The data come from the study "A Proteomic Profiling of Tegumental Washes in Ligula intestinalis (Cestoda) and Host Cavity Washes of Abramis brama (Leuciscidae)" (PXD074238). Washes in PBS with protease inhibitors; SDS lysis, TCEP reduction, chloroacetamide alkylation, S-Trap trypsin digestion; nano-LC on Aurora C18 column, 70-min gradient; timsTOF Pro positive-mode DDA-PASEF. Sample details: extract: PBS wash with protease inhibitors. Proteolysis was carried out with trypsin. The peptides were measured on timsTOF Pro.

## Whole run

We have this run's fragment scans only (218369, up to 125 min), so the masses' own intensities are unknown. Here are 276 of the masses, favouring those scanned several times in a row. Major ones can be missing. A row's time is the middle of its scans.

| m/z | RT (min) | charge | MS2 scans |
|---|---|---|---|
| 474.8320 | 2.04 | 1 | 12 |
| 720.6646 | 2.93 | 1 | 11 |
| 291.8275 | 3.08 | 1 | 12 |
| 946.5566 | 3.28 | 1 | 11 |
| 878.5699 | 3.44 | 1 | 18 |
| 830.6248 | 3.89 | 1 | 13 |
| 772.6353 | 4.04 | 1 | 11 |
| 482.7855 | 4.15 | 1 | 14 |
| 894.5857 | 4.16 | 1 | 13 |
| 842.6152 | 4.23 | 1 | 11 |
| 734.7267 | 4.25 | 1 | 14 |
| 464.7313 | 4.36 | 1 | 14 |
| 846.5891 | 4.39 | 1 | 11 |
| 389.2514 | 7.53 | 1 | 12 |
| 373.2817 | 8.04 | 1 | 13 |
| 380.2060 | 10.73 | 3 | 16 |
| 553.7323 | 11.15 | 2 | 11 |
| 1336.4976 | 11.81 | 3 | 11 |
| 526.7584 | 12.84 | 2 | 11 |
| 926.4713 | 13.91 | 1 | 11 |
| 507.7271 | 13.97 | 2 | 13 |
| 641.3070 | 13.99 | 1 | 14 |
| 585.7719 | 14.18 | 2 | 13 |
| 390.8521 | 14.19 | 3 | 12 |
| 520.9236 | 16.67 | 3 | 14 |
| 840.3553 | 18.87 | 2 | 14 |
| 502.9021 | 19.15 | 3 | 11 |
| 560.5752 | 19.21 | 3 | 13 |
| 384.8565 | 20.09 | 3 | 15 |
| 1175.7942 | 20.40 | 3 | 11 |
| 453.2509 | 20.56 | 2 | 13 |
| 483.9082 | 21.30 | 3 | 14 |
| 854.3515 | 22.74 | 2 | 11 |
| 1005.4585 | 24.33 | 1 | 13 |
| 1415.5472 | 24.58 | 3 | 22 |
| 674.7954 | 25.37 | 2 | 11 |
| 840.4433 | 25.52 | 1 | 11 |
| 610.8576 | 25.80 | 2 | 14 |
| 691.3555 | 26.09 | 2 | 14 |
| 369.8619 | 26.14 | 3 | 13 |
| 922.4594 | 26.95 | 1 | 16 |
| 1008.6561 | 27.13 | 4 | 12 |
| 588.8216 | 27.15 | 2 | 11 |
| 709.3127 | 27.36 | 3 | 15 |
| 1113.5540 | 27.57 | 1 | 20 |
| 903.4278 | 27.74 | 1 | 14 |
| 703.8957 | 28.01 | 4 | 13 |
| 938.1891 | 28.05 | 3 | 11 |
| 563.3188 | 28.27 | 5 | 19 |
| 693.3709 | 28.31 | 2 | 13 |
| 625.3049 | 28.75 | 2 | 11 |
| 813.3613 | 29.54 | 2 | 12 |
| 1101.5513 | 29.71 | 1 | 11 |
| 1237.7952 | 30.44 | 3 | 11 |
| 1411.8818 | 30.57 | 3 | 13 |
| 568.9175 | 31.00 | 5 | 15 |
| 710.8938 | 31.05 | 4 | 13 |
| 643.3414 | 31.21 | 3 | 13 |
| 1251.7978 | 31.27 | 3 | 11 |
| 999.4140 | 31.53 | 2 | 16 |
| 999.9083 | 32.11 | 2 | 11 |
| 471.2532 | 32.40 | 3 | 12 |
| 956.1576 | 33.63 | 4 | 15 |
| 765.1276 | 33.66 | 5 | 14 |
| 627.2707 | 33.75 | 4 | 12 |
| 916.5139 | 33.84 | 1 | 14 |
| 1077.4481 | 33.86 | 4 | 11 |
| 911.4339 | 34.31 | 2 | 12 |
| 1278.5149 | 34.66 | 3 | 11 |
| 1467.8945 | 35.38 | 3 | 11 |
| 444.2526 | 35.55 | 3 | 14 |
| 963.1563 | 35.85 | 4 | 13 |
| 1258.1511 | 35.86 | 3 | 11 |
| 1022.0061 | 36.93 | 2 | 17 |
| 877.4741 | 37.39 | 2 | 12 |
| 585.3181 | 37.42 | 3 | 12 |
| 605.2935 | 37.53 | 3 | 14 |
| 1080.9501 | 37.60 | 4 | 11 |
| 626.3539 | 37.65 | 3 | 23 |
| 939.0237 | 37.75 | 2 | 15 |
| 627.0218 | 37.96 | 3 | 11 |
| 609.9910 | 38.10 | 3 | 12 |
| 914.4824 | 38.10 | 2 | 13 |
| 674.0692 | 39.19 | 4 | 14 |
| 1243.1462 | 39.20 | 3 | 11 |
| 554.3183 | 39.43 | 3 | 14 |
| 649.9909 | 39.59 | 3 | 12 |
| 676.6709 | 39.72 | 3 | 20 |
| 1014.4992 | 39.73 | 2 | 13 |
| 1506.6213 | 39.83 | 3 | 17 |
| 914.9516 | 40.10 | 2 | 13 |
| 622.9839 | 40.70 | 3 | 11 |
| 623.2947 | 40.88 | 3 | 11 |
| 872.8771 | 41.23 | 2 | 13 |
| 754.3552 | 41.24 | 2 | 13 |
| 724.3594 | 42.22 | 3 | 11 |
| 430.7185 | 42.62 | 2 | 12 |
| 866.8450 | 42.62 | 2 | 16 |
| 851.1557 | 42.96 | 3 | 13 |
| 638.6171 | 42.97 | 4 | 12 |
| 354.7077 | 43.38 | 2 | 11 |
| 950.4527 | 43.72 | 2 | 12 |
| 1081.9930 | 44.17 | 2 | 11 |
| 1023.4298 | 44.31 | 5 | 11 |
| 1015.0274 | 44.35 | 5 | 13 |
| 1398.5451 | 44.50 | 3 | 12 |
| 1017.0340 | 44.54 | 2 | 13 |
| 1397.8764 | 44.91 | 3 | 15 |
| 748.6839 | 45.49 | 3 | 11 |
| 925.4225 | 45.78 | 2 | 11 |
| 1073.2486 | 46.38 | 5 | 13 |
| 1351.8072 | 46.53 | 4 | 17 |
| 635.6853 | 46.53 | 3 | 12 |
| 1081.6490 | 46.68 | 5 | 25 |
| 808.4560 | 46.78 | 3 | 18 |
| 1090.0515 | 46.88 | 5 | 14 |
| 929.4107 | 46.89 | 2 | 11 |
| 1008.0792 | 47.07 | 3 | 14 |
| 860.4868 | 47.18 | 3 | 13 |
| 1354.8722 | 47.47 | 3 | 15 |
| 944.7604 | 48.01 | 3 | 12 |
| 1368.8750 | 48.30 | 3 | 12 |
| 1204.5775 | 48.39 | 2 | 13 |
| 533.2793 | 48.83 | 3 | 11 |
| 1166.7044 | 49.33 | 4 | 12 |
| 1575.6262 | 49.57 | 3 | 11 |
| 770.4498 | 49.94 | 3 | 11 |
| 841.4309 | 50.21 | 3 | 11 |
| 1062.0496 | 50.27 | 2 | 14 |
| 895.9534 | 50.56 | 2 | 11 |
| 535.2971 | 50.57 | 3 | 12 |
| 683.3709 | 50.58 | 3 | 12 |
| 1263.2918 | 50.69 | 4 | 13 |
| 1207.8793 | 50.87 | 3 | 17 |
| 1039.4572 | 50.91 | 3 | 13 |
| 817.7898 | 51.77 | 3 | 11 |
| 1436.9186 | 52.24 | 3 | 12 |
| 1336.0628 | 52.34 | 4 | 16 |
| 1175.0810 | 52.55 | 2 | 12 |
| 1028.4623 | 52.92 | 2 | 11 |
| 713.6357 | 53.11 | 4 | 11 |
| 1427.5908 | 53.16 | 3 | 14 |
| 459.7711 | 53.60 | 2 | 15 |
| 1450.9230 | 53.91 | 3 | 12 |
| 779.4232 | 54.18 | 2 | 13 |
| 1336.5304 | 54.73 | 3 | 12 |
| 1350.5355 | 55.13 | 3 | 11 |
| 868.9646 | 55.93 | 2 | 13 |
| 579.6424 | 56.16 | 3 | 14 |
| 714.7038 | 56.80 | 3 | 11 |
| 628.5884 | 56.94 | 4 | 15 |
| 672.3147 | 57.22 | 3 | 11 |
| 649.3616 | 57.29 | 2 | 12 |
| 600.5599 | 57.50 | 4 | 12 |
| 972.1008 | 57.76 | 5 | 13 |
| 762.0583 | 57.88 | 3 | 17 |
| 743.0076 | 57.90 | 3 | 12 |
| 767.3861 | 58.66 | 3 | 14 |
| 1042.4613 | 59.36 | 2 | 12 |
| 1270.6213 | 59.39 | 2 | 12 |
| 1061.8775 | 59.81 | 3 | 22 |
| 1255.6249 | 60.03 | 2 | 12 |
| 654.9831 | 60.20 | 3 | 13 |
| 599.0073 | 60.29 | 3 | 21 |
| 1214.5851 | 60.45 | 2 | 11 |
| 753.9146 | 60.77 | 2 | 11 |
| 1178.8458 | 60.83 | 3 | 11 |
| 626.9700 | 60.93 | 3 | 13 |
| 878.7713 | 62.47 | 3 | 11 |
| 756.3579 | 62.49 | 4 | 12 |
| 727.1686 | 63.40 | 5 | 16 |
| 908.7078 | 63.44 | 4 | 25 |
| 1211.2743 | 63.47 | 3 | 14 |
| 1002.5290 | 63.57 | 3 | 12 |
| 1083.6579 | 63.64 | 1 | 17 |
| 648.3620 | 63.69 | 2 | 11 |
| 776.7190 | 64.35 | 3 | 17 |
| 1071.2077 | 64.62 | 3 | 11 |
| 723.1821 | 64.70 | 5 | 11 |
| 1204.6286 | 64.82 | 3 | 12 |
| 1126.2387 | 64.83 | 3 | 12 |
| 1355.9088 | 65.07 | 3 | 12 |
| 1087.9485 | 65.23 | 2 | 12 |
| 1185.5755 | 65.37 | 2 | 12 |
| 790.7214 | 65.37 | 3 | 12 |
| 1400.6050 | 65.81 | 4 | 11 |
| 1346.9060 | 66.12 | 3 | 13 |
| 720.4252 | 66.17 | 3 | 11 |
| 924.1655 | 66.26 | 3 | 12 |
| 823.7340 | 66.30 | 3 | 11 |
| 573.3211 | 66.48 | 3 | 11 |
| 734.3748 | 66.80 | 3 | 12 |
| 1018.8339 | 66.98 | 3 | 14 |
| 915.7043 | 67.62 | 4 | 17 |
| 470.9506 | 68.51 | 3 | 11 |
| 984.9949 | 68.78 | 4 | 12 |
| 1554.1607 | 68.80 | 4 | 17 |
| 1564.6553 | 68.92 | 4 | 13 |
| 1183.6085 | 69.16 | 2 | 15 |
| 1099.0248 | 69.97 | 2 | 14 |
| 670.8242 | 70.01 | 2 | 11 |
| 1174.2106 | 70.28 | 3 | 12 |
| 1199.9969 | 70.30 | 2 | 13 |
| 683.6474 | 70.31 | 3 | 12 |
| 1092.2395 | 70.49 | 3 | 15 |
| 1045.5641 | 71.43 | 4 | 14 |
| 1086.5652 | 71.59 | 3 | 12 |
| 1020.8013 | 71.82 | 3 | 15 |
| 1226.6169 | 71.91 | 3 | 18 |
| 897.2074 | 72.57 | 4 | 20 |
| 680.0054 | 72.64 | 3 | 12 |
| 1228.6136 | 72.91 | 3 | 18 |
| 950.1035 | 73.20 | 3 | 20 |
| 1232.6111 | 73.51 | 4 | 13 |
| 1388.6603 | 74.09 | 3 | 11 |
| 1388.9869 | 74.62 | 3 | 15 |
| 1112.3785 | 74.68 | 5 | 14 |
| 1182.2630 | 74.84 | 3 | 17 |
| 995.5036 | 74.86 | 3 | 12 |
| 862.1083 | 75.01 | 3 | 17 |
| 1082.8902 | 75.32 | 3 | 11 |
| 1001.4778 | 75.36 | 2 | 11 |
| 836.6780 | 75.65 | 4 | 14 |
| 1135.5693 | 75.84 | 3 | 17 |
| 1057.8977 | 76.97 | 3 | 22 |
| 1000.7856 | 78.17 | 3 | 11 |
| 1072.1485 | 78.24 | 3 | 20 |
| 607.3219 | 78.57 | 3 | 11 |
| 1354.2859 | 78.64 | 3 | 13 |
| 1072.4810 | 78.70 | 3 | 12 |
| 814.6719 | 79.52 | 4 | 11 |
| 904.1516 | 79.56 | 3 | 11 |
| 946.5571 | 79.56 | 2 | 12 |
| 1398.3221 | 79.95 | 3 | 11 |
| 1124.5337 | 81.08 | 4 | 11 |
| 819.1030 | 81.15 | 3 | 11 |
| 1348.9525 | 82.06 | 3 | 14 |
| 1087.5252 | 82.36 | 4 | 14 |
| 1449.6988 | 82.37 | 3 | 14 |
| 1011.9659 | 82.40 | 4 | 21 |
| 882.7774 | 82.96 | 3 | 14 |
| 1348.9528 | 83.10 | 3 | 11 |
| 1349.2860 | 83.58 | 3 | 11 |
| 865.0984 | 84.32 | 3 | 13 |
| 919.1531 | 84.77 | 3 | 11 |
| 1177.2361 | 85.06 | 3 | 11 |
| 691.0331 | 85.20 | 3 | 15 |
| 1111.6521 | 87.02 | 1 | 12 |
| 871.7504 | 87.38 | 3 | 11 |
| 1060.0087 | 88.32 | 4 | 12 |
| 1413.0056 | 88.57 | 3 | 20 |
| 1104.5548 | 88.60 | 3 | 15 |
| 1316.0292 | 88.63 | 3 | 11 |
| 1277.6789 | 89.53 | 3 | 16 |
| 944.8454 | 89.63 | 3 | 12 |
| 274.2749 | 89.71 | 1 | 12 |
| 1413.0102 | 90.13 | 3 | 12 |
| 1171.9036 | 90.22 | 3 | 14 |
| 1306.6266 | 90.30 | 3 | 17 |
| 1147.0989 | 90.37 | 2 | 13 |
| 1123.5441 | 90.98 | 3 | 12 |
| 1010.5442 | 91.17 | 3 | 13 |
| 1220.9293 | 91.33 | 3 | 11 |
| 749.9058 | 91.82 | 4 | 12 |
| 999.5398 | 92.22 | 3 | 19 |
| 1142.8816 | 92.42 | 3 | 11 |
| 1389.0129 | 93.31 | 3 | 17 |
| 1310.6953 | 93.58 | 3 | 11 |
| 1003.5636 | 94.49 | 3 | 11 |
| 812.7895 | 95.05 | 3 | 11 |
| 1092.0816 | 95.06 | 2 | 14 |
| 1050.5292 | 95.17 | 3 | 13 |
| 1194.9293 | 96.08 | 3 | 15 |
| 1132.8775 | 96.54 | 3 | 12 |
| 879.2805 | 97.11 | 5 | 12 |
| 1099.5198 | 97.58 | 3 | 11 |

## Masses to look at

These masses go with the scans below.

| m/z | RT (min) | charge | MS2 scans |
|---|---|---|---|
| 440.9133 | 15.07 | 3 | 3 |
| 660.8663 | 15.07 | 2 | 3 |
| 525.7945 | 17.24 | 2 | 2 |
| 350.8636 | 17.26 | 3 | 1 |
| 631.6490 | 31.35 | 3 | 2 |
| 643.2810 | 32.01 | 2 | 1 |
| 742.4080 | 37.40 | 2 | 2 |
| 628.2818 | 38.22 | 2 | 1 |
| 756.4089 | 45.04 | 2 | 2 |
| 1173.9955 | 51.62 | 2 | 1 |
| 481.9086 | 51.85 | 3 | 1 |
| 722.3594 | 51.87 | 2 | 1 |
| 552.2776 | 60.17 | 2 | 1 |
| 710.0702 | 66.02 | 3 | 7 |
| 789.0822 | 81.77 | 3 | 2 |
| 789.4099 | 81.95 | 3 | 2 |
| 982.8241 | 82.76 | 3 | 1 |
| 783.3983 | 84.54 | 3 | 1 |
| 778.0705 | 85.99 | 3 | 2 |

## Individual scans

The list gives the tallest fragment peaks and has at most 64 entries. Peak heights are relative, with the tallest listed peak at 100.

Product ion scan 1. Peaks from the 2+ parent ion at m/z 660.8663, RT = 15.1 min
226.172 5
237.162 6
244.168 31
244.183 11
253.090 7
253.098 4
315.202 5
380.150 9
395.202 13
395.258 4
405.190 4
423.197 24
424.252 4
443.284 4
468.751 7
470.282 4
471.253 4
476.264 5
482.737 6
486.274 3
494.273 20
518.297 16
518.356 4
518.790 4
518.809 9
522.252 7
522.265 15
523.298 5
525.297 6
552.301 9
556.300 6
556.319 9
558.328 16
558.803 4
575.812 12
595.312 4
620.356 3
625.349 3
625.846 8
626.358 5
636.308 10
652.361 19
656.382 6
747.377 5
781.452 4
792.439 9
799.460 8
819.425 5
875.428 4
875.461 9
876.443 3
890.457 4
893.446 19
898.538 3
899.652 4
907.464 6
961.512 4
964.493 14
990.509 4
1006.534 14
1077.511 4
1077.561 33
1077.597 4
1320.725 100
Ion assignments:
* 244.168 = y2 +PK
* 315.202 = y3 +A
* 799.460 = y7
* 898.538 = y8 +V
* 518.297 = y9^2 +H
* 575.812 = y10^2 +D
* 625.349 = y11^2 +V
* 423.197 = b4
* 522.265 = b5 +V
* 636.308 = b6 +N
* 893.446 = b8 +KD[Methyl]
* 1006.534 = b9 +I
* 1077.561 = b10 +A
* 781.452 = y7-18
* 405.190 = b4-18
* 747.377 = b7-17
* 875.428 = b8-18
* 395.202 = a4
* 494.273 = a5
* 652.361 = prec-17^2
* 1320.725 = prec
* 471.253 = internal VNKD[Methyl]
Peptide call: AVDHVNKD[Methyl]IAPK (prob. 80%); or AVDHVNK[Methyl]DIAPK (prob. 10%)
The doubt is over which residue is modified.

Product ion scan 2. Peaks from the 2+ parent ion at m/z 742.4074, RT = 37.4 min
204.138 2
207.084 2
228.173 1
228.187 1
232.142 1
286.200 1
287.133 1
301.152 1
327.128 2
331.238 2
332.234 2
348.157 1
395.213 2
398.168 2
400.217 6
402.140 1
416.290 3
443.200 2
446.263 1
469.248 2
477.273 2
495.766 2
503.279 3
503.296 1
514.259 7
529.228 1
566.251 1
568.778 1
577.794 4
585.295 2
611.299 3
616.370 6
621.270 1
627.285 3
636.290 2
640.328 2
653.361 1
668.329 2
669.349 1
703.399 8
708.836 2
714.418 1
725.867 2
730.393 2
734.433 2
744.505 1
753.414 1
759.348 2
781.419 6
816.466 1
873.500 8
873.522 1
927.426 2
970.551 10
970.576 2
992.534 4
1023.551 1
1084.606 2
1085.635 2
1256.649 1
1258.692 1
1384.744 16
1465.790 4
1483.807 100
Ion assignments:
* 331.238 = y3 +IAK
* 446.263 = y4 +D
* 503.279 = y5 +G
* 616.370 = y6 +I
* 703.399 = y7 +S
* 873.500 = y9 +GI
* 970.551 = y10 +P
* 1084.606 = y11 +N
* 1256.649 = y13 +GD
* 1384.744 = y14 +K
* 228.173 = b2 +VK
* 400.217 = b4 +GD
* 514.259 = b5 +N
* 668.329 = b7 +PG
* 781.419 = b8 +I
* 669.349 = b14^2
* 477.273 = y10-17^2
* 568.778 = b12-17^2
* 1483.807 = prec
* 301.152 = internal KGD
* 327.128 = internal DNP
Peptide call: VKGDNPGISIGDIAK (prob. 99%)

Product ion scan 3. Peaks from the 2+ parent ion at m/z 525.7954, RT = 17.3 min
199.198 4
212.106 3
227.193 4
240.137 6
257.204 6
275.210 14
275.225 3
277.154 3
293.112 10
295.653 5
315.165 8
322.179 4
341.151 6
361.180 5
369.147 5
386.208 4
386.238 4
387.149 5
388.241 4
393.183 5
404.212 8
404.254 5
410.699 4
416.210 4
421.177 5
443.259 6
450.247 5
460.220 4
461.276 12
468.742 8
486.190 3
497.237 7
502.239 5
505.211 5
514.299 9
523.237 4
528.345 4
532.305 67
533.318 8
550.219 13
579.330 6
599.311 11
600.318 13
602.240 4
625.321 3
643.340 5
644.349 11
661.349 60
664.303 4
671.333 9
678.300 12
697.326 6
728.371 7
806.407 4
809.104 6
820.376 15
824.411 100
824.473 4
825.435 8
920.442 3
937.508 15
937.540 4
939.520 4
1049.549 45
Ion assignments:
* 275.210 = y2 +KK
* 404.254 = y3 +E
* 461.276 = y4 +G
* 532.305 = y5 +A
* 661.349 = y6 +E
* 824.411 = y7 +Y
* 937.508 = y8 +L
* 386.238 = y3-18
* 443.259 = y4-18
* 514.299 = y5-18
* 643.340 = y6-18
* 322.179 = y6-18^2
* 806.407 = y7-18
* 386.208 = internal AGEK
* 421.177 = internal YEAG
Peptide call: ILYEAGEKK (prob. 99%)

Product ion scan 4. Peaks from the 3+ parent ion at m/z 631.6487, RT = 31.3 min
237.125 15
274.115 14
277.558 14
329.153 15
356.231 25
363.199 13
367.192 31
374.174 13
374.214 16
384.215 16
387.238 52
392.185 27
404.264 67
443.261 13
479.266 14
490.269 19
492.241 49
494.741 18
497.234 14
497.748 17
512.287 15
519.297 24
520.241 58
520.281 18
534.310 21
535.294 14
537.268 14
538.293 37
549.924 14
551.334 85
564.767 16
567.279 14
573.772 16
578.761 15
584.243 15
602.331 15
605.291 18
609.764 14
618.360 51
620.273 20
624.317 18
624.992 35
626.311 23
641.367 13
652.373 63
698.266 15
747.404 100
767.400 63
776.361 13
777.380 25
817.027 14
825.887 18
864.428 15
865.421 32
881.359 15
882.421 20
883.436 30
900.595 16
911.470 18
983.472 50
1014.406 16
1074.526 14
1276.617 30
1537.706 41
Ion assignments:
* 404.264 = y3 +TKR
* 551.334 = y4 +F
* 652.373 = y5 +T
* 767.400 = y6 +D
* 882.421 = y7 +D
* 983.472 = y8 +T
* 492.241 = y8^2
* 573.772 = y9^2 +Y
* 1537.706 = y12 +YVE
* 356.231 = b3 +KVQ
* 519.297 = b4 +Y
* 618.360 = b5 +V
* 747.404 = b6 +E
* 387.238 = y3-17
* 534.310 = y4-17
* 864.428 = y7-18
* 865.421 = y7-17
* 564.767 = y9-18^2
* 497.748 = b8-17^2
* 520.241 = internal QYVE
Peptide call: KVQYVEYTDDTFTKR (prob. 99%)

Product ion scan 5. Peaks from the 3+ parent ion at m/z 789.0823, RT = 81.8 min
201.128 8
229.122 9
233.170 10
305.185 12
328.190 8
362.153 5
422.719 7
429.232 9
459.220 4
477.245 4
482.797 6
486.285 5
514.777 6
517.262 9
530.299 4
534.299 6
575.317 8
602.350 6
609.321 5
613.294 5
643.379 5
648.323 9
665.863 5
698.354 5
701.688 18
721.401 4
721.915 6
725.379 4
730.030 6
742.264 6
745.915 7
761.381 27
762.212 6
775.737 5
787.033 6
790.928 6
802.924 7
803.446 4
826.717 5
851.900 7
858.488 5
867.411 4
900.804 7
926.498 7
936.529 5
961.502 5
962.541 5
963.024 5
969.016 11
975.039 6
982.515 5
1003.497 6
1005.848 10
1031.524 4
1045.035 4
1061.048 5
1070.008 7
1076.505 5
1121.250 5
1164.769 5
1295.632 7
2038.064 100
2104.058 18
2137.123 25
Ion assignments:
* 305.185 = y3 +SAK
* 517.262 = y5 +PD
* 761.381 = y7 +LM
* 969.016 = y18^2
* 2038.064 = y19 +T
* 2137.123 = y20 +V
* 229.122 = b2 +DI
* 328.190 = b3 +V
* 429.232 = b4 +T
* 575.317 = b11^2
* 802.924 = b15^2
* 725.379 = y13-17^2
* 613.294 = b6-17
Peptide call: DIVTSNGVIHLIDQVLMPDSAK (prob. 90%)

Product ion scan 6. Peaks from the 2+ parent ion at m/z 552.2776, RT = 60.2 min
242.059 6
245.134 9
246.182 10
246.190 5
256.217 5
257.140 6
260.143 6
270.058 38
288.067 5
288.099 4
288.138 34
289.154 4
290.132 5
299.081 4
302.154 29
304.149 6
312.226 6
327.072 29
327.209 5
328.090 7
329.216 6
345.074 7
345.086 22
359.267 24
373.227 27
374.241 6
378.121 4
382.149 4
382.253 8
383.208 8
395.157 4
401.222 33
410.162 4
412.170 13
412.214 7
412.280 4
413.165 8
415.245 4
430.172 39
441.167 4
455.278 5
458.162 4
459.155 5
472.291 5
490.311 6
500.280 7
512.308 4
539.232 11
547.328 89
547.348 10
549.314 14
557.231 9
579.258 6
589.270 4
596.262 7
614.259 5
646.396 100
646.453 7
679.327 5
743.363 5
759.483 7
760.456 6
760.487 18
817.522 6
Ion assignments:
* 246.182 = y2 +VK
* 359.267 = y3 +I
* 490.311 = y4 +M
* 547.328 = y5 +G
* 646.396 = y6 +V
* 759.483 = y7 +I
* 288.067 = b3 +C[Pyro-carbamidomethyl]GS
* 345.086 = b4 +G
* 458.162 = b5 +I
* 557.231 = b6 +V
* 614.259 = b7 +G
* 270.058 = b3-18
* 327.072 = b4-18
* 539.232 = b6-18
* 245.134 = internal MI
* 288.138 = internal VGM
* 302.154 = internal GMI
* 401.222 = internal IVGM
Peptide call: C[Pyro-carbamidomethyl]GSGIVGMIVK (prob. 70%)

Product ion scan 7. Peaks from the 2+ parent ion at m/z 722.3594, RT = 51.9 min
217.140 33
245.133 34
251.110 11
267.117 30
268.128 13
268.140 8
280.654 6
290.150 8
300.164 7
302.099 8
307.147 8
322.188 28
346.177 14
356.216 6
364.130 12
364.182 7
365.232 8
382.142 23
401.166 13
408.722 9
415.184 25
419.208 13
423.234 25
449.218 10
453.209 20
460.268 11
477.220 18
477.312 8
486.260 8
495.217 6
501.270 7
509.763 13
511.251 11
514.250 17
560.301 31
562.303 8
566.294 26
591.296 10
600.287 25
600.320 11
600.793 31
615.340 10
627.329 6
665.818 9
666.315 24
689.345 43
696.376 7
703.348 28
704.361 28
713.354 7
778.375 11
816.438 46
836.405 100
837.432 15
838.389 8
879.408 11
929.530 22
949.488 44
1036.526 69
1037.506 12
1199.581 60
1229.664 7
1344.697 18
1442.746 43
Ion assignments:
* 322.188 = y2 +FR
* 423.234 = y3 +T
* 560.301 = y4 +H
* 689.345 = y5 +E
* 836.405 = y6 +F
* 949.488 = y7 +I
* 1036.526 = y8 +S
* 1199.581 = y9 +Y
* 600.287 = y9^2
* 665.818 = y10^2 +M
* 245.133 = b2 +IM
* 511.251 = b8^2
* 509.763 = y8-18^2
* 591.296 = y9-18^2
* 477.220 = b4-18
* 217.140 = a2
* 713.354 = prec-18^2
* 382.142 = internal MYS
* 600.793 = y9^2+i
Peptide call: IMYSIFEHTFR (prob. 99%)
Looks chimeric with: VDGEILLHLYDR (2+), giving b4 401.166, y3 453.209, b5 514.250, y4 566.294, y6 816.438, y7 929.530

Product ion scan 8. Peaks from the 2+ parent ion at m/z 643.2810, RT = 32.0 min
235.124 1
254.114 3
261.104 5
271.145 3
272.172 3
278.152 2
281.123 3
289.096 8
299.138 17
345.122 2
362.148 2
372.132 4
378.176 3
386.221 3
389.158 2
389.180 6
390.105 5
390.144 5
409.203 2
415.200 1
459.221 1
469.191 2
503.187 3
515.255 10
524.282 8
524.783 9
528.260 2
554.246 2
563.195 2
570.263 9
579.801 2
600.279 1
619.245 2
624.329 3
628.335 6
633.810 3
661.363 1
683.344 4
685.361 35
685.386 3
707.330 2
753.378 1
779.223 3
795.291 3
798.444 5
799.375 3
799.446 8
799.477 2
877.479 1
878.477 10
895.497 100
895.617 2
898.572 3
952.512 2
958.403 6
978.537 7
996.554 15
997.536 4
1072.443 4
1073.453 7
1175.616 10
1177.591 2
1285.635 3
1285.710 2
Ion assignments:
* 278.152 = y2 +MK
* 570.263 = y4 +YE
* 683.344 = y5 +L
* 958.403 = y7 +C[Carbamidomethyl]D
* 1072.443 = y8 +N
* 389.180 = y3-18
Peptide call: NVNC[Carbamidomethyl]DLYEMK (prob. 90%)

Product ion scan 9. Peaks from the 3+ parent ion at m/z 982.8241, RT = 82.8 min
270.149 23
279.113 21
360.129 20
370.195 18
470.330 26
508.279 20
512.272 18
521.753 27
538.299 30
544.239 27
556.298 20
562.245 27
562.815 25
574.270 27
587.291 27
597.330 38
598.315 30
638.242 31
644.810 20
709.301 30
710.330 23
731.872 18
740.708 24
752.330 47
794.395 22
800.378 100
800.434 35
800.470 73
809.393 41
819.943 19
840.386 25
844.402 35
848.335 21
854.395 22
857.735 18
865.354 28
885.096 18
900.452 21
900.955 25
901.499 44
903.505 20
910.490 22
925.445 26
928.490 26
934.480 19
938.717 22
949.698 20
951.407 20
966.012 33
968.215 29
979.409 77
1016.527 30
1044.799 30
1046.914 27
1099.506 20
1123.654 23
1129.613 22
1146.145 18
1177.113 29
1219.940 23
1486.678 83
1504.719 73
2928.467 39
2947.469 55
Ion assignments:
* 901.499 = y9
* 1016.527 = y10 +D
* 1129.613 = y11 +I
* 279.113 = b2 +FM
* 638.242 = b5 +C[Carbamidomethyl]AQ
* 865.354 = b7 +LN
* 979.409 = b8 +N
* 1504.719 = b13
* 556.298 = y11-18^2
* 1146.145 = y22-18^2
* 848.335 = b7-17
* 1486.678 = b13-18
Peptide call: FMC[Carbamidomethyl]AQLNNPVLESISIIDTPGILSGEK (prob. 90%)

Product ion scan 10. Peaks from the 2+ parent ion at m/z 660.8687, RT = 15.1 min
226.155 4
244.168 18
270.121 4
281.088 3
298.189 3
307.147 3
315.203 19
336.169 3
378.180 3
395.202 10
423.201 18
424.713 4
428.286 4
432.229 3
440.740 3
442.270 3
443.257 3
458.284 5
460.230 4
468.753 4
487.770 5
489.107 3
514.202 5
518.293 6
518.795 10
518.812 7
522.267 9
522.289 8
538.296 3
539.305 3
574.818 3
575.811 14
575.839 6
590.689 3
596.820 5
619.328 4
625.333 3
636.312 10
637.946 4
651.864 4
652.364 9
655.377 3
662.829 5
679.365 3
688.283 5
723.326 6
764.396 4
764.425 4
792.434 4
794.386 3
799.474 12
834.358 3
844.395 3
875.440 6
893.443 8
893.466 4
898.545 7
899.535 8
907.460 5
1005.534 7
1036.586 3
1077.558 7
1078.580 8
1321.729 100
Ion assignments: no assignments
Peptide call: no reliable match

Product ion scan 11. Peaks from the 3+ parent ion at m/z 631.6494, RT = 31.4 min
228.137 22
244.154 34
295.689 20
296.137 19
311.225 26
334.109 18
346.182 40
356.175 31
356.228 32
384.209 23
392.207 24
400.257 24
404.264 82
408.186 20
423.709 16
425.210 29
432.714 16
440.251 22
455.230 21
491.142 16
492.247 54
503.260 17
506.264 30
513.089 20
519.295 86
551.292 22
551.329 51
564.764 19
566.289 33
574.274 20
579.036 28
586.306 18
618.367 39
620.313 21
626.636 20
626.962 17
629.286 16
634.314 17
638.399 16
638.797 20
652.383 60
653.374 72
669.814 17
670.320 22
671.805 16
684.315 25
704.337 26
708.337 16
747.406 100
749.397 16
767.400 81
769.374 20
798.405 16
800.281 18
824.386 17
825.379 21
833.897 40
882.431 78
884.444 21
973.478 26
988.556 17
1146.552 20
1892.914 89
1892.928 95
Same precursor as scan 4 and at about the same time. The peaks in common include scan 4's b5, b6, y3, y4, y5, y6, y7 and y8^2.
Ion assignments:
* 404.264 = y3 +TKR
* 551.329 = y4 +F
* 652.383 = y5 +T
* 767.400 = y6 +D
* 384.209 = y6^2
* 882.431 = y7 +D
* 492.247 = y8^2 +T
* 1146.552 = y9 +Y
* 769.374 = y12^2 +YVE
* 356.228 = b3 +KVQ
* 519.295 = b4 +Y
* 618.367 = b5 +V
* 747.406 = b6 +E
* 506.264 = b8^2 +YT
* 671.805 = b11^2 +DDT
* 749.397 = y6-18
* 432.714 = y7-18^2
* 564.764 = y9-18^2
* 629.286 = y10-18^2
* 824.386 = y13-18^2
* 228.137 = internal VQ
Peptide call: KVQYVEYTDDTFTKR (prob. 99%)

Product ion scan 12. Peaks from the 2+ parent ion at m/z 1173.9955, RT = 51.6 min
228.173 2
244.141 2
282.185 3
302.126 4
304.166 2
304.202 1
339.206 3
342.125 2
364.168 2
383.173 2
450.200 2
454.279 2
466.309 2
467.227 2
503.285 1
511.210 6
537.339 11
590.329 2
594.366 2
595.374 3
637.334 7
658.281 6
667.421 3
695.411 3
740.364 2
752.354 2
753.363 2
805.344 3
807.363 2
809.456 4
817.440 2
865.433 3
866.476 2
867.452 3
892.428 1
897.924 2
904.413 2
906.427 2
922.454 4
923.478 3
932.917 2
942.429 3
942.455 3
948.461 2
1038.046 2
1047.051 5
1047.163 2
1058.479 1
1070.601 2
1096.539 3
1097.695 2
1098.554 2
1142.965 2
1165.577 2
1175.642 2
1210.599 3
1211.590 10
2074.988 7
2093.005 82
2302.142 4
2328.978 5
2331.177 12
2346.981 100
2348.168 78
Ion assignments:
* 503.285 = y5
* 590.329 = y6 +S
* 807.363 = y8 +GC[Carbamidomethyl]
* 511.210 = b4
* 658.281 = b5 +F
* 805.344 = b6 +F
* 904.413 = b7 +V
* 364.168 = b3-18
Peptide call: [Acetyl]-TTHEFFVDMTC[Carbamidomethyl]EGC[Carbamidomethyl]SGAVTR (prob. 90%)

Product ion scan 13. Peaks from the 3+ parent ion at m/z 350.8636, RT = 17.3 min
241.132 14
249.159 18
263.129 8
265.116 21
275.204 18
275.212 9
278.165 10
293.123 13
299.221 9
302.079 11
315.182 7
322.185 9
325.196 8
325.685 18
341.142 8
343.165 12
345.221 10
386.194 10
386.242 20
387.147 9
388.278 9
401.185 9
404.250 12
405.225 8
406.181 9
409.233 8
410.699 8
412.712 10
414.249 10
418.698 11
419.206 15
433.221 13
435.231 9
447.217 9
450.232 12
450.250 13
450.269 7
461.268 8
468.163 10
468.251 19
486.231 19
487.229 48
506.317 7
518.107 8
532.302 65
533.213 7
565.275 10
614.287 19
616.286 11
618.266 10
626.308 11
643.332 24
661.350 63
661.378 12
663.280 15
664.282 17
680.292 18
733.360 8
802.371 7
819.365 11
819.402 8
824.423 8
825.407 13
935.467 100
The same neutral mass as scan 3, in a different charge state and at about the same time. Shared peaks include scan 3's y2, y3, y4, y5, y6 and y7.
Ion assignments:
* 275.204 = y2 +KK
* 404.250 = y3 +E
* 461.268 = y4 +G
* 532.302 = y5 +A
* 661.350 = y6 +E
* 824.423 = y7 +Y
* 412.712 = y7^2
* 386.242 = y3-18
* 643.332 = y6-18
Peptide call: ILYEAGEKK (prob. 99%)

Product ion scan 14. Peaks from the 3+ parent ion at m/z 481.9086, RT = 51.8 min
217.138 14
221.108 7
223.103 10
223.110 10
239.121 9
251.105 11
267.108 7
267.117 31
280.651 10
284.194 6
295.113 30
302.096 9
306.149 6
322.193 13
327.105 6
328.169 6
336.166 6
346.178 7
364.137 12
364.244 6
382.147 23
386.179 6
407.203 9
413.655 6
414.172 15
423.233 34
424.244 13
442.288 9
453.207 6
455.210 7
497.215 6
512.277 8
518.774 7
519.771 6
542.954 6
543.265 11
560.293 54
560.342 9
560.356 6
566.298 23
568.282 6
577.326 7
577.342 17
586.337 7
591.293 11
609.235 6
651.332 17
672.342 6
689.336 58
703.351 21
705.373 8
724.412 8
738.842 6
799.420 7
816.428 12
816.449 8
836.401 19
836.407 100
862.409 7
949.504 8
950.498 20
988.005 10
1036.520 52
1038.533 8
Same neutral mass as scan 7, in a different charge state and at about the same time. Shared peaks include that scan's y2, y3, y4, y5, y6, y7 and y8.
Ion assignments:
* 322.193 = y2 +FR
* 423.233 = y3 +T
* 560.293 = y4 +H
* 280.651 = y4^2
* 689.336 = y5 +E
* 836.407 = y6 +F
* 949.504 = y7 +I
* 1036.520 = y8 +S
* 518.774 = y8^2
* 346.178 = y8^3
* 543.265 = y4-17
* 336.166 = y5-18^2
* 591.293 = y9-18^2
* 217.138 = a2
* 223.110 = internal YS-28
* 251.105 = internal YS
* 267.108 = internal EH
* 267.117 = internal MY-28
* 295.113 = internal MY
* 382.147 = internal MYS
Peptide call: IMYSIFEHTFR (prob. 99%)

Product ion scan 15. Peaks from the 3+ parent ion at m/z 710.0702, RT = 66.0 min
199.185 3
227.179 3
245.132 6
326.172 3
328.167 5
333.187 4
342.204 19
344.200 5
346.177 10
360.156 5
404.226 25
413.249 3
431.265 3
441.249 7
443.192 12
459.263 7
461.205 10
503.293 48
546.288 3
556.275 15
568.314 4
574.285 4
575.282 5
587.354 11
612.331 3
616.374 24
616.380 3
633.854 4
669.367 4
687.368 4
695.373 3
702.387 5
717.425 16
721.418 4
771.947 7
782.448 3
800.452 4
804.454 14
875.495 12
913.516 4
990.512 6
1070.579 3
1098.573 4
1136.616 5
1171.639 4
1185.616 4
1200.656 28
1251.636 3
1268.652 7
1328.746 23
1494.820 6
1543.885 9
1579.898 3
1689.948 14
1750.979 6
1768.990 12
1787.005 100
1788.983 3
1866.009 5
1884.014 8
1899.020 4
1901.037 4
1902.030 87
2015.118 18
Ion assignments: no assignments
Peptide call: no reliable match

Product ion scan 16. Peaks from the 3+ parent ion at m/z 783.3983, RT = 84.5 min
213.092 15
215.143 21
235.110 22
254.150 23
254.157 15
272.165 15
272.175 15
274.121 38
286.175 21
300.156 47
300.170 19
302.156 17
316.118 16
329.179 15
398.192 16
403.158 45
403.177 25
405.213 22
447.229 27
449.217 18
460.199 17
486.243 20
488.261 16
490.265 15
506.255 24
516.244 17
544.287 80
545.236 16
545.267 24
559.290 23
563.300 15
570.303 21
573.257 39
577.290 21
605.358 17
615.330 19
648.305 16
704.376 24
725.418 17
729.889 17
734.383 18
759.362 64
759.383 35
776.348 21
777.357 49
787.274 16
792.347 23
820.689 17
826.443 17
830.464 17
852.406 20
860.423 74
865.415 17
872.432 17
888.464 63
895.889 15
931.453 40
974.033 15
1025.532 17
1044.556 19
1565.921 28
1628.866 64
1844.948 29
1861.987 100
Ion assignments: no assignments
Peptide call: none found

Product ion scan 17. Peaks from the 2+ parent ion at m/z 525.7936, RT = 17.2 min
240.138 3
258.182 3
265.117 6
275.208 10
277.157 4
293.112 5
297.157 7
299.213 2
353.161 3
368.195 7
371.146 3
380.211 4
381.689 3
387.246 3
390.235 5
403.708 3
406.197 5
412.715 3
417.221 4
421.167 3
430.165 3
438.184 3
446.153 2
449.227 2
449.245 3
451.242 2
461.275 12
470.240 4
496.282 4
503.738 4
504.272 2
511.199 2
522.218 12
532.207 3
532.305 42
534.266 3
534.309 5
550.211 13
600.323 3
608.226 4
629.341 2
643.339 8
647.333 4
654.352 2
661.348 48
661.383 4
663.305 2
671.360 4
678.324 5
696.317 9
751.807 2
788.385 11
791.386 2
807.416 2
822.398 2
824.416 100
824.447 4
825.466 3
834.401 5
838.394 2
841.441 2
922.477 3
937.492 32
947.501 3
Same precursor as scan 3 and at about the same time. The peaks in common include scan 3's y2, y4, y5, y6, y7 and y8.
Ion assignments:
* 275.208 = y2 +KK
* 461.275 = y4 +GE
* 532.305 = y5 +A
* 661.348 = y6 +E
* 824.416 = y7 +Y
* 412.715 = y7^2
* 937.492 = y8 +L
* 390.235 = b3 +ILY
* 647.333 = b6 +EAG
* 258.182 = y2-17
* 643.339 = y6-18
* 403.708 = y7-18^2
* 629.341 = b6-18
* 265.117 = internal YE-28
* 293.112 = internal YE
* 406.197 = internal LYE
* 421.167 = internal YEAG
Peptide call: ILYEAGEKK (prob. 99%)

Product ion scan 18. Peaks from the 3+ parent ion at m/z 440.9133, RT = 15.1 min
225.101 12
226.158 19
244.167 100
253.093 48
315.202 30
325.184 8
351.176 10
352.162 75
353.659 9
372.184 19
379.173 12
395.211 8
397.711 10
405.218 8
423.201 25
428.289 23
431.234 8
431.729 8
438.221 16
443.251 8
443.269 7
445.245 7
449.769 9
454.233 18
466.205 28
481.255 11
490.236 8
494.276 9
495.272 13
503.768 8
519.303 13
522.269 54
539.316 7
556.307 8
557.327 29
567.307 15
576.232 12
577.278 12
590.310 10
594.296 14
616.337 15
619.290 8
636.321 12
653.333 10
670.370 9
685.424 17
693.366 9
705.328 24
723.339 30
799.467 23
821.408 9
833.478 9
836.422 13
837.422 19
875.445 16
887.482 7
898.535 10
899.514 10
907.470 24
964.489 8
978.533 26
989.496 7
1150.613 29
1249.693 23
Ion assignments: no assignments
Peptide call: not identified

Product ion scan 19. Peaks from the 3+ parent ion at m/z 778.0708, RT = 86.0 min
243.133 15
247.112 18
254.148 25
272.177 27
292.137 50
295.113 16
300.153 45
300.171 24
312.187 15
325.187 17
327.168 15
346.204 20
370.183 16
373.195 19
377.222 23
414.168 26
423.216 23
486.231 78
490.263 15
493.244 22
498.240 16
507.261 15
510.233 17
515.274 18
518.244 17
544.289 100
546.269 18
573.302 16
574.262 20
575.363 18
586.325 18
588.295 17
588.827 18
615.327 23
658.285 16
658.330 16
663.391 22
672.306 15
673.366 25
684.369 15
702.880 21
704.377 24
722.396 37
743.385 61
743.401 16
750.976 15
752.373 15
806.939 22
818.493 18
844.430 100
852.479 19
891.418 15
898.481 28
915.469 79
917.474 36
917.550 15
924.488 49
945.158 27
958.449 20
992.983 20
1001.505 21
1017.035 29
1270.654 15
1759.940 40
Ion assignments:
* 544.289 = y4
* 615.327 = y5 +A
* 743.385 = y7 +GA
* 844.430 = y8 +T
* 915.469 = y9 +A
* 806.939 = y16^2
* 1759.940 = y17 +F
* 1017.035 = y19^2 +WS
* 300.153 = b3 +ADL
* 486.231 = b4 +W
Peptide call: ADLWSFGITAIELATGAAPYHK (prob. 85%)

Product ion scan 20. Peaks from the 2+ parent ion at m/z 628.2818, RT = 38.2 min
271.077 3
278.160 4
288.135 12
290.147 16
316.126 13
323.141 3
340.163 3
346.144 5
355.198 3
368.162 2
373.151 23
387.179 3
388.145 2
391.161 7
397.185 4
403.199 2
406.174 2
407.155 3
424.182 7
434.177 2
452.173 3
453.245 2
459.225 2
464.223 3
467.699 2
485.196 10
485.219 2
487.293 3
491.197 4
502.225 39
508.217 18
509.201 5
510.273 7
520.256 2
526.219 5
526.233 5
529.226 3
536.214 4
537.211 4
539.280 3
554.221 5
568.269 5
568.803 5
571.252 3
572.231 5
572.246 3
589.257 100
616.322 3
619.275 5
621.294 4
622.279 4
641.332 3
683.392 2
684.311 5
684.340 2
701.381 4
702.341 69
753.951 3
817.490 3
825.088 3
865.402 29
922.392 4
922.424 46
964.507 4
Ion assignments:
* 290.147 = y2 +DR
* 502.225 = y4 +PD
* 589.257 = y5 +S
* 702.341 = y6 +L
* 865.402 = y7 +Y
* 922.424 = y8 +G
* 391.161 = b4
* 554.221 = b5 +Y
* 388.145 = y3-17
* 485.196 = y4-17
* 571.252 = y5-18
* 572.231 = y5-17
* 316.126 = b3-18
* 373.151 = b4-18
* 536.214 = b5-18
* 526.233 = a5
* 619.275 = prec-18^2
* 368.162 = internal FGY
Peptide call: EGFGYLSPDDR (prob. 99%)

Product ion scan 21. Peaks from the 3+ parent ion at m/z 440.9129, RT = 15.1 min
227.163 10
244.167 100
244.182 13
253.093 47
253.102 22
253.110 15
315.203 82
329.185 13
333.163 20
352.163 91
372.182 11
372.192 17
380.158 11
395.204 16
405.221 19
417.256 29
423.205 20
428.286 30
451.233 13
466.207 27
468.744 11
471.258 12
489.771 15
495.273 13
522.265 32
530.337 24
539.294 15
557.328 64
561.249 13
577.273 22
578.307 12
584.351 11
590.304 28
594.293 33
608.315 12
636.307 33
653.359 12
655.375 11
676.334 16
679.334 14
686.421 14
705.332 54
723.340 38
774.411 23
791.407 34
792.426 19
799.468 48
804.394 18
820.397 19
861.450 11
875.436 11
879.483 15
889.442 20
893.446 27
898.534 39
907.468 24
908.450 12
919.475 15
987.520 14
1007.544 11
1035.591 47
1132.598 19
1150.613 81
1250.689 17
Ion assignments: no assignments
Peptide call: unknown

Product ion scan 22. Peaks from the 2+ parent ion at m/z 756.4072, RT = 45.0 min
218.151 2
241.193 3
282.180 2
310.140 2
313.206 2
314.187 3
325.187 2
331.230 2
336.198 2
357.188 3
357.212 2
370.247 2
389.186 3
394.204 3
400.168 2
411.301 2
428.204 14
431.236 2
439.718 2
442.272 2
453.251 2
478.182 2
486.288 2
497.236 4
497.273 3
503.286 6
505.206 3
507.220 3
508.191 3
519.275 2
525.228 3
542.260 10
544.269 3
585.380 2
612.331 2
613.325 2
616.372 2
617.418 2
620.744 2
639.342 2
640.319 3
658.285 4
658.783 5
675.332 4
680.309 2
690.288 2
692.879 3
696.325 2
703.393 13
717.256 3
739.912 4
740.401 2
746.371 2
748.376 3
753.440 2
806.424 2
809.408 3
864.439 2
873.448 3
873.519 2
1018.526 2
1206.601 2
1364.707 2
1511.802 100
Against scan 2, this peptide measures about 28.00 Da heavier. Recurring here: that scan's y3, y5, y6, y7 and y9. Moved by the same mass: scan 2's b5 to 542.260, b7 to 696.325, b8 to 809.408.
Ion assignments:
* 218.151 = y2 +AK
* 331.230 = y3 +I
* 503.286 = y5 +GD
* 616.372 = y6 +I
* 703.393 = y7 +S
* 873.519 = y9 +GI
* 692.879 = y14^2
* 542.260 = b5
* 696.325 = b7 +PG
* 809.408 = b8 +I
* 525.228 = b5-17
* 439.718 = b9-18^2
* 1511.802 = prec
Peptide call: [Formyl]-VKGDNPGISIGDIAK (prob. 85%)

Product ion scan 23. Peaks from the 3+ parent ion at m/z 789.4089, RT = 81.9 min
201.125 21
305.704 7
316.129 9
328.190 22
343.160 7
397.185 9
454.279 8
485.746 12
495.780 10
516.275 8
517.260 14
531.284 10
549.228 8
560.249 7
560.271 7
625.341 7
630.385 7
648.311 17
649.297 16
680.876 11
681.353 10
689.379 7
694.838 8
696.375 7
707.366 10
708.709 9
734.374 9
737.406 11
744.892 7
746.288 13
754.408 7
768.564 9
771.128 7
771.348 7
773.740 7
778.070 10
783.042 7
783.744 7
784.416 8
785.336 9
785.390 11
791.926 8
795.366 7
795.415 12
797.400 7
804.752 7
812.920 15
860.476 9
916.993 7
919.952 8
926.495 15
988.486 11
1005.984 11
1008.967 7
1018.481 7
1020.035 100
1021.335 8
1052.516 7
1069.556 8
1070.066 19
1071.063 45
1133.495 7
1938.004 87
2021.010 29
Ion assignments:
* 517.260 = y5
* 648.311 = y6 +M
* 860.476 = y8 +VL
* 734.374 = y13^2
* 1938.004 = y18
* 1020.035 = y19^2 +T
* 1069.556 = y20^2 +V
* 328.190 = b3 +DIV
* 516.275 = b5 +TS
* 689.379 = b13^2
* 2021.010 = y19-18
* 680.876 = b13-17^2
* 744.892 = b14-18^2
* 916.993 = b17-17^2
* 201.125 = a2
* 783.744 = prec-17^3
* 1070.066 = y20^2+i
Peptide call: DIVTSNGVIHLIDQ[Deamidated]VLMPDSAK (prob. 30%); or DIVTSN[Deamidated]GVIHLIDQVLMPDSAK (prob. 20%)
The doubt is over which residue is modified.

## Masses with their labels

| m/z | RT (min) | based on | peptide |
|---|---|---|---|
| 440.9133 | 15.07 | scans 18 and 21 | unknown |
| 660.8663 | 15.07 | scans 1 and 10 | AVDHVNKD[Methyl]IAPK (site uncertain) |
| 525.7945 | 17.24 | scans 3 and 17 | ILYEAGEKK |
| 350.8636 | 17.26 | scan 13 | ILYEAGEKK |
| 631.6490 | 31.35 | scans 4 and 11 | KVQYVEYTDDTFTKR |
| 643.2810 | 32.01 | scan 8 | NVNC[Carbamidomethyl]DLYEMK |
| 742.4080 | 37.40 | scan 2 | VKGDNPGISIGDIAK |
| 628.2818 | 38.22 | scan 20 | EGFGYLSPDDR |
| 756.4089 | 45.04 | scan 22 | [Formyl]-VKGDNPGISIGDIAK |
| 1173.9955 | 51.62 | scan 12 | [Acetyl]-TTHEFFVDMTC[Carbamidomethyl]EGC[Carbamidomethyl]SGAVTR |
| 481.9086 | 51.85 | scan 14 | IMYSIFEHTFR |
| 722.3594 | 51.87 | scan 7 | IMYSIFEHTFR |
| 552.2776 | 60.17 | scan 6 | C[Pyro-carbamidomethyl]GSGIVGMIVK (uncertain) |
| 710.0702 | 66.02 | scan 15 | unknown |
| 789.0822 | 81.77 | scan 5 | DIVTSNGVIHLIDQVLMPDSAK |
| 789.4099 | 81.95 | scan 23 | DIVTSNGVIHLIDQ[Deamidated]VLMPDSAK (only a guess) |
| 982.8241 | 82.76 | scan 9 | FMC[Carbamidomethyl]AQLNNPVLESISIIDTPGILSGEK |
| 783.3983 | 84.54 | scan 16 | unknown |
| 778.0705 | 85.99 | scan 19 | ADLWSFGITAIELATGAAPYHK |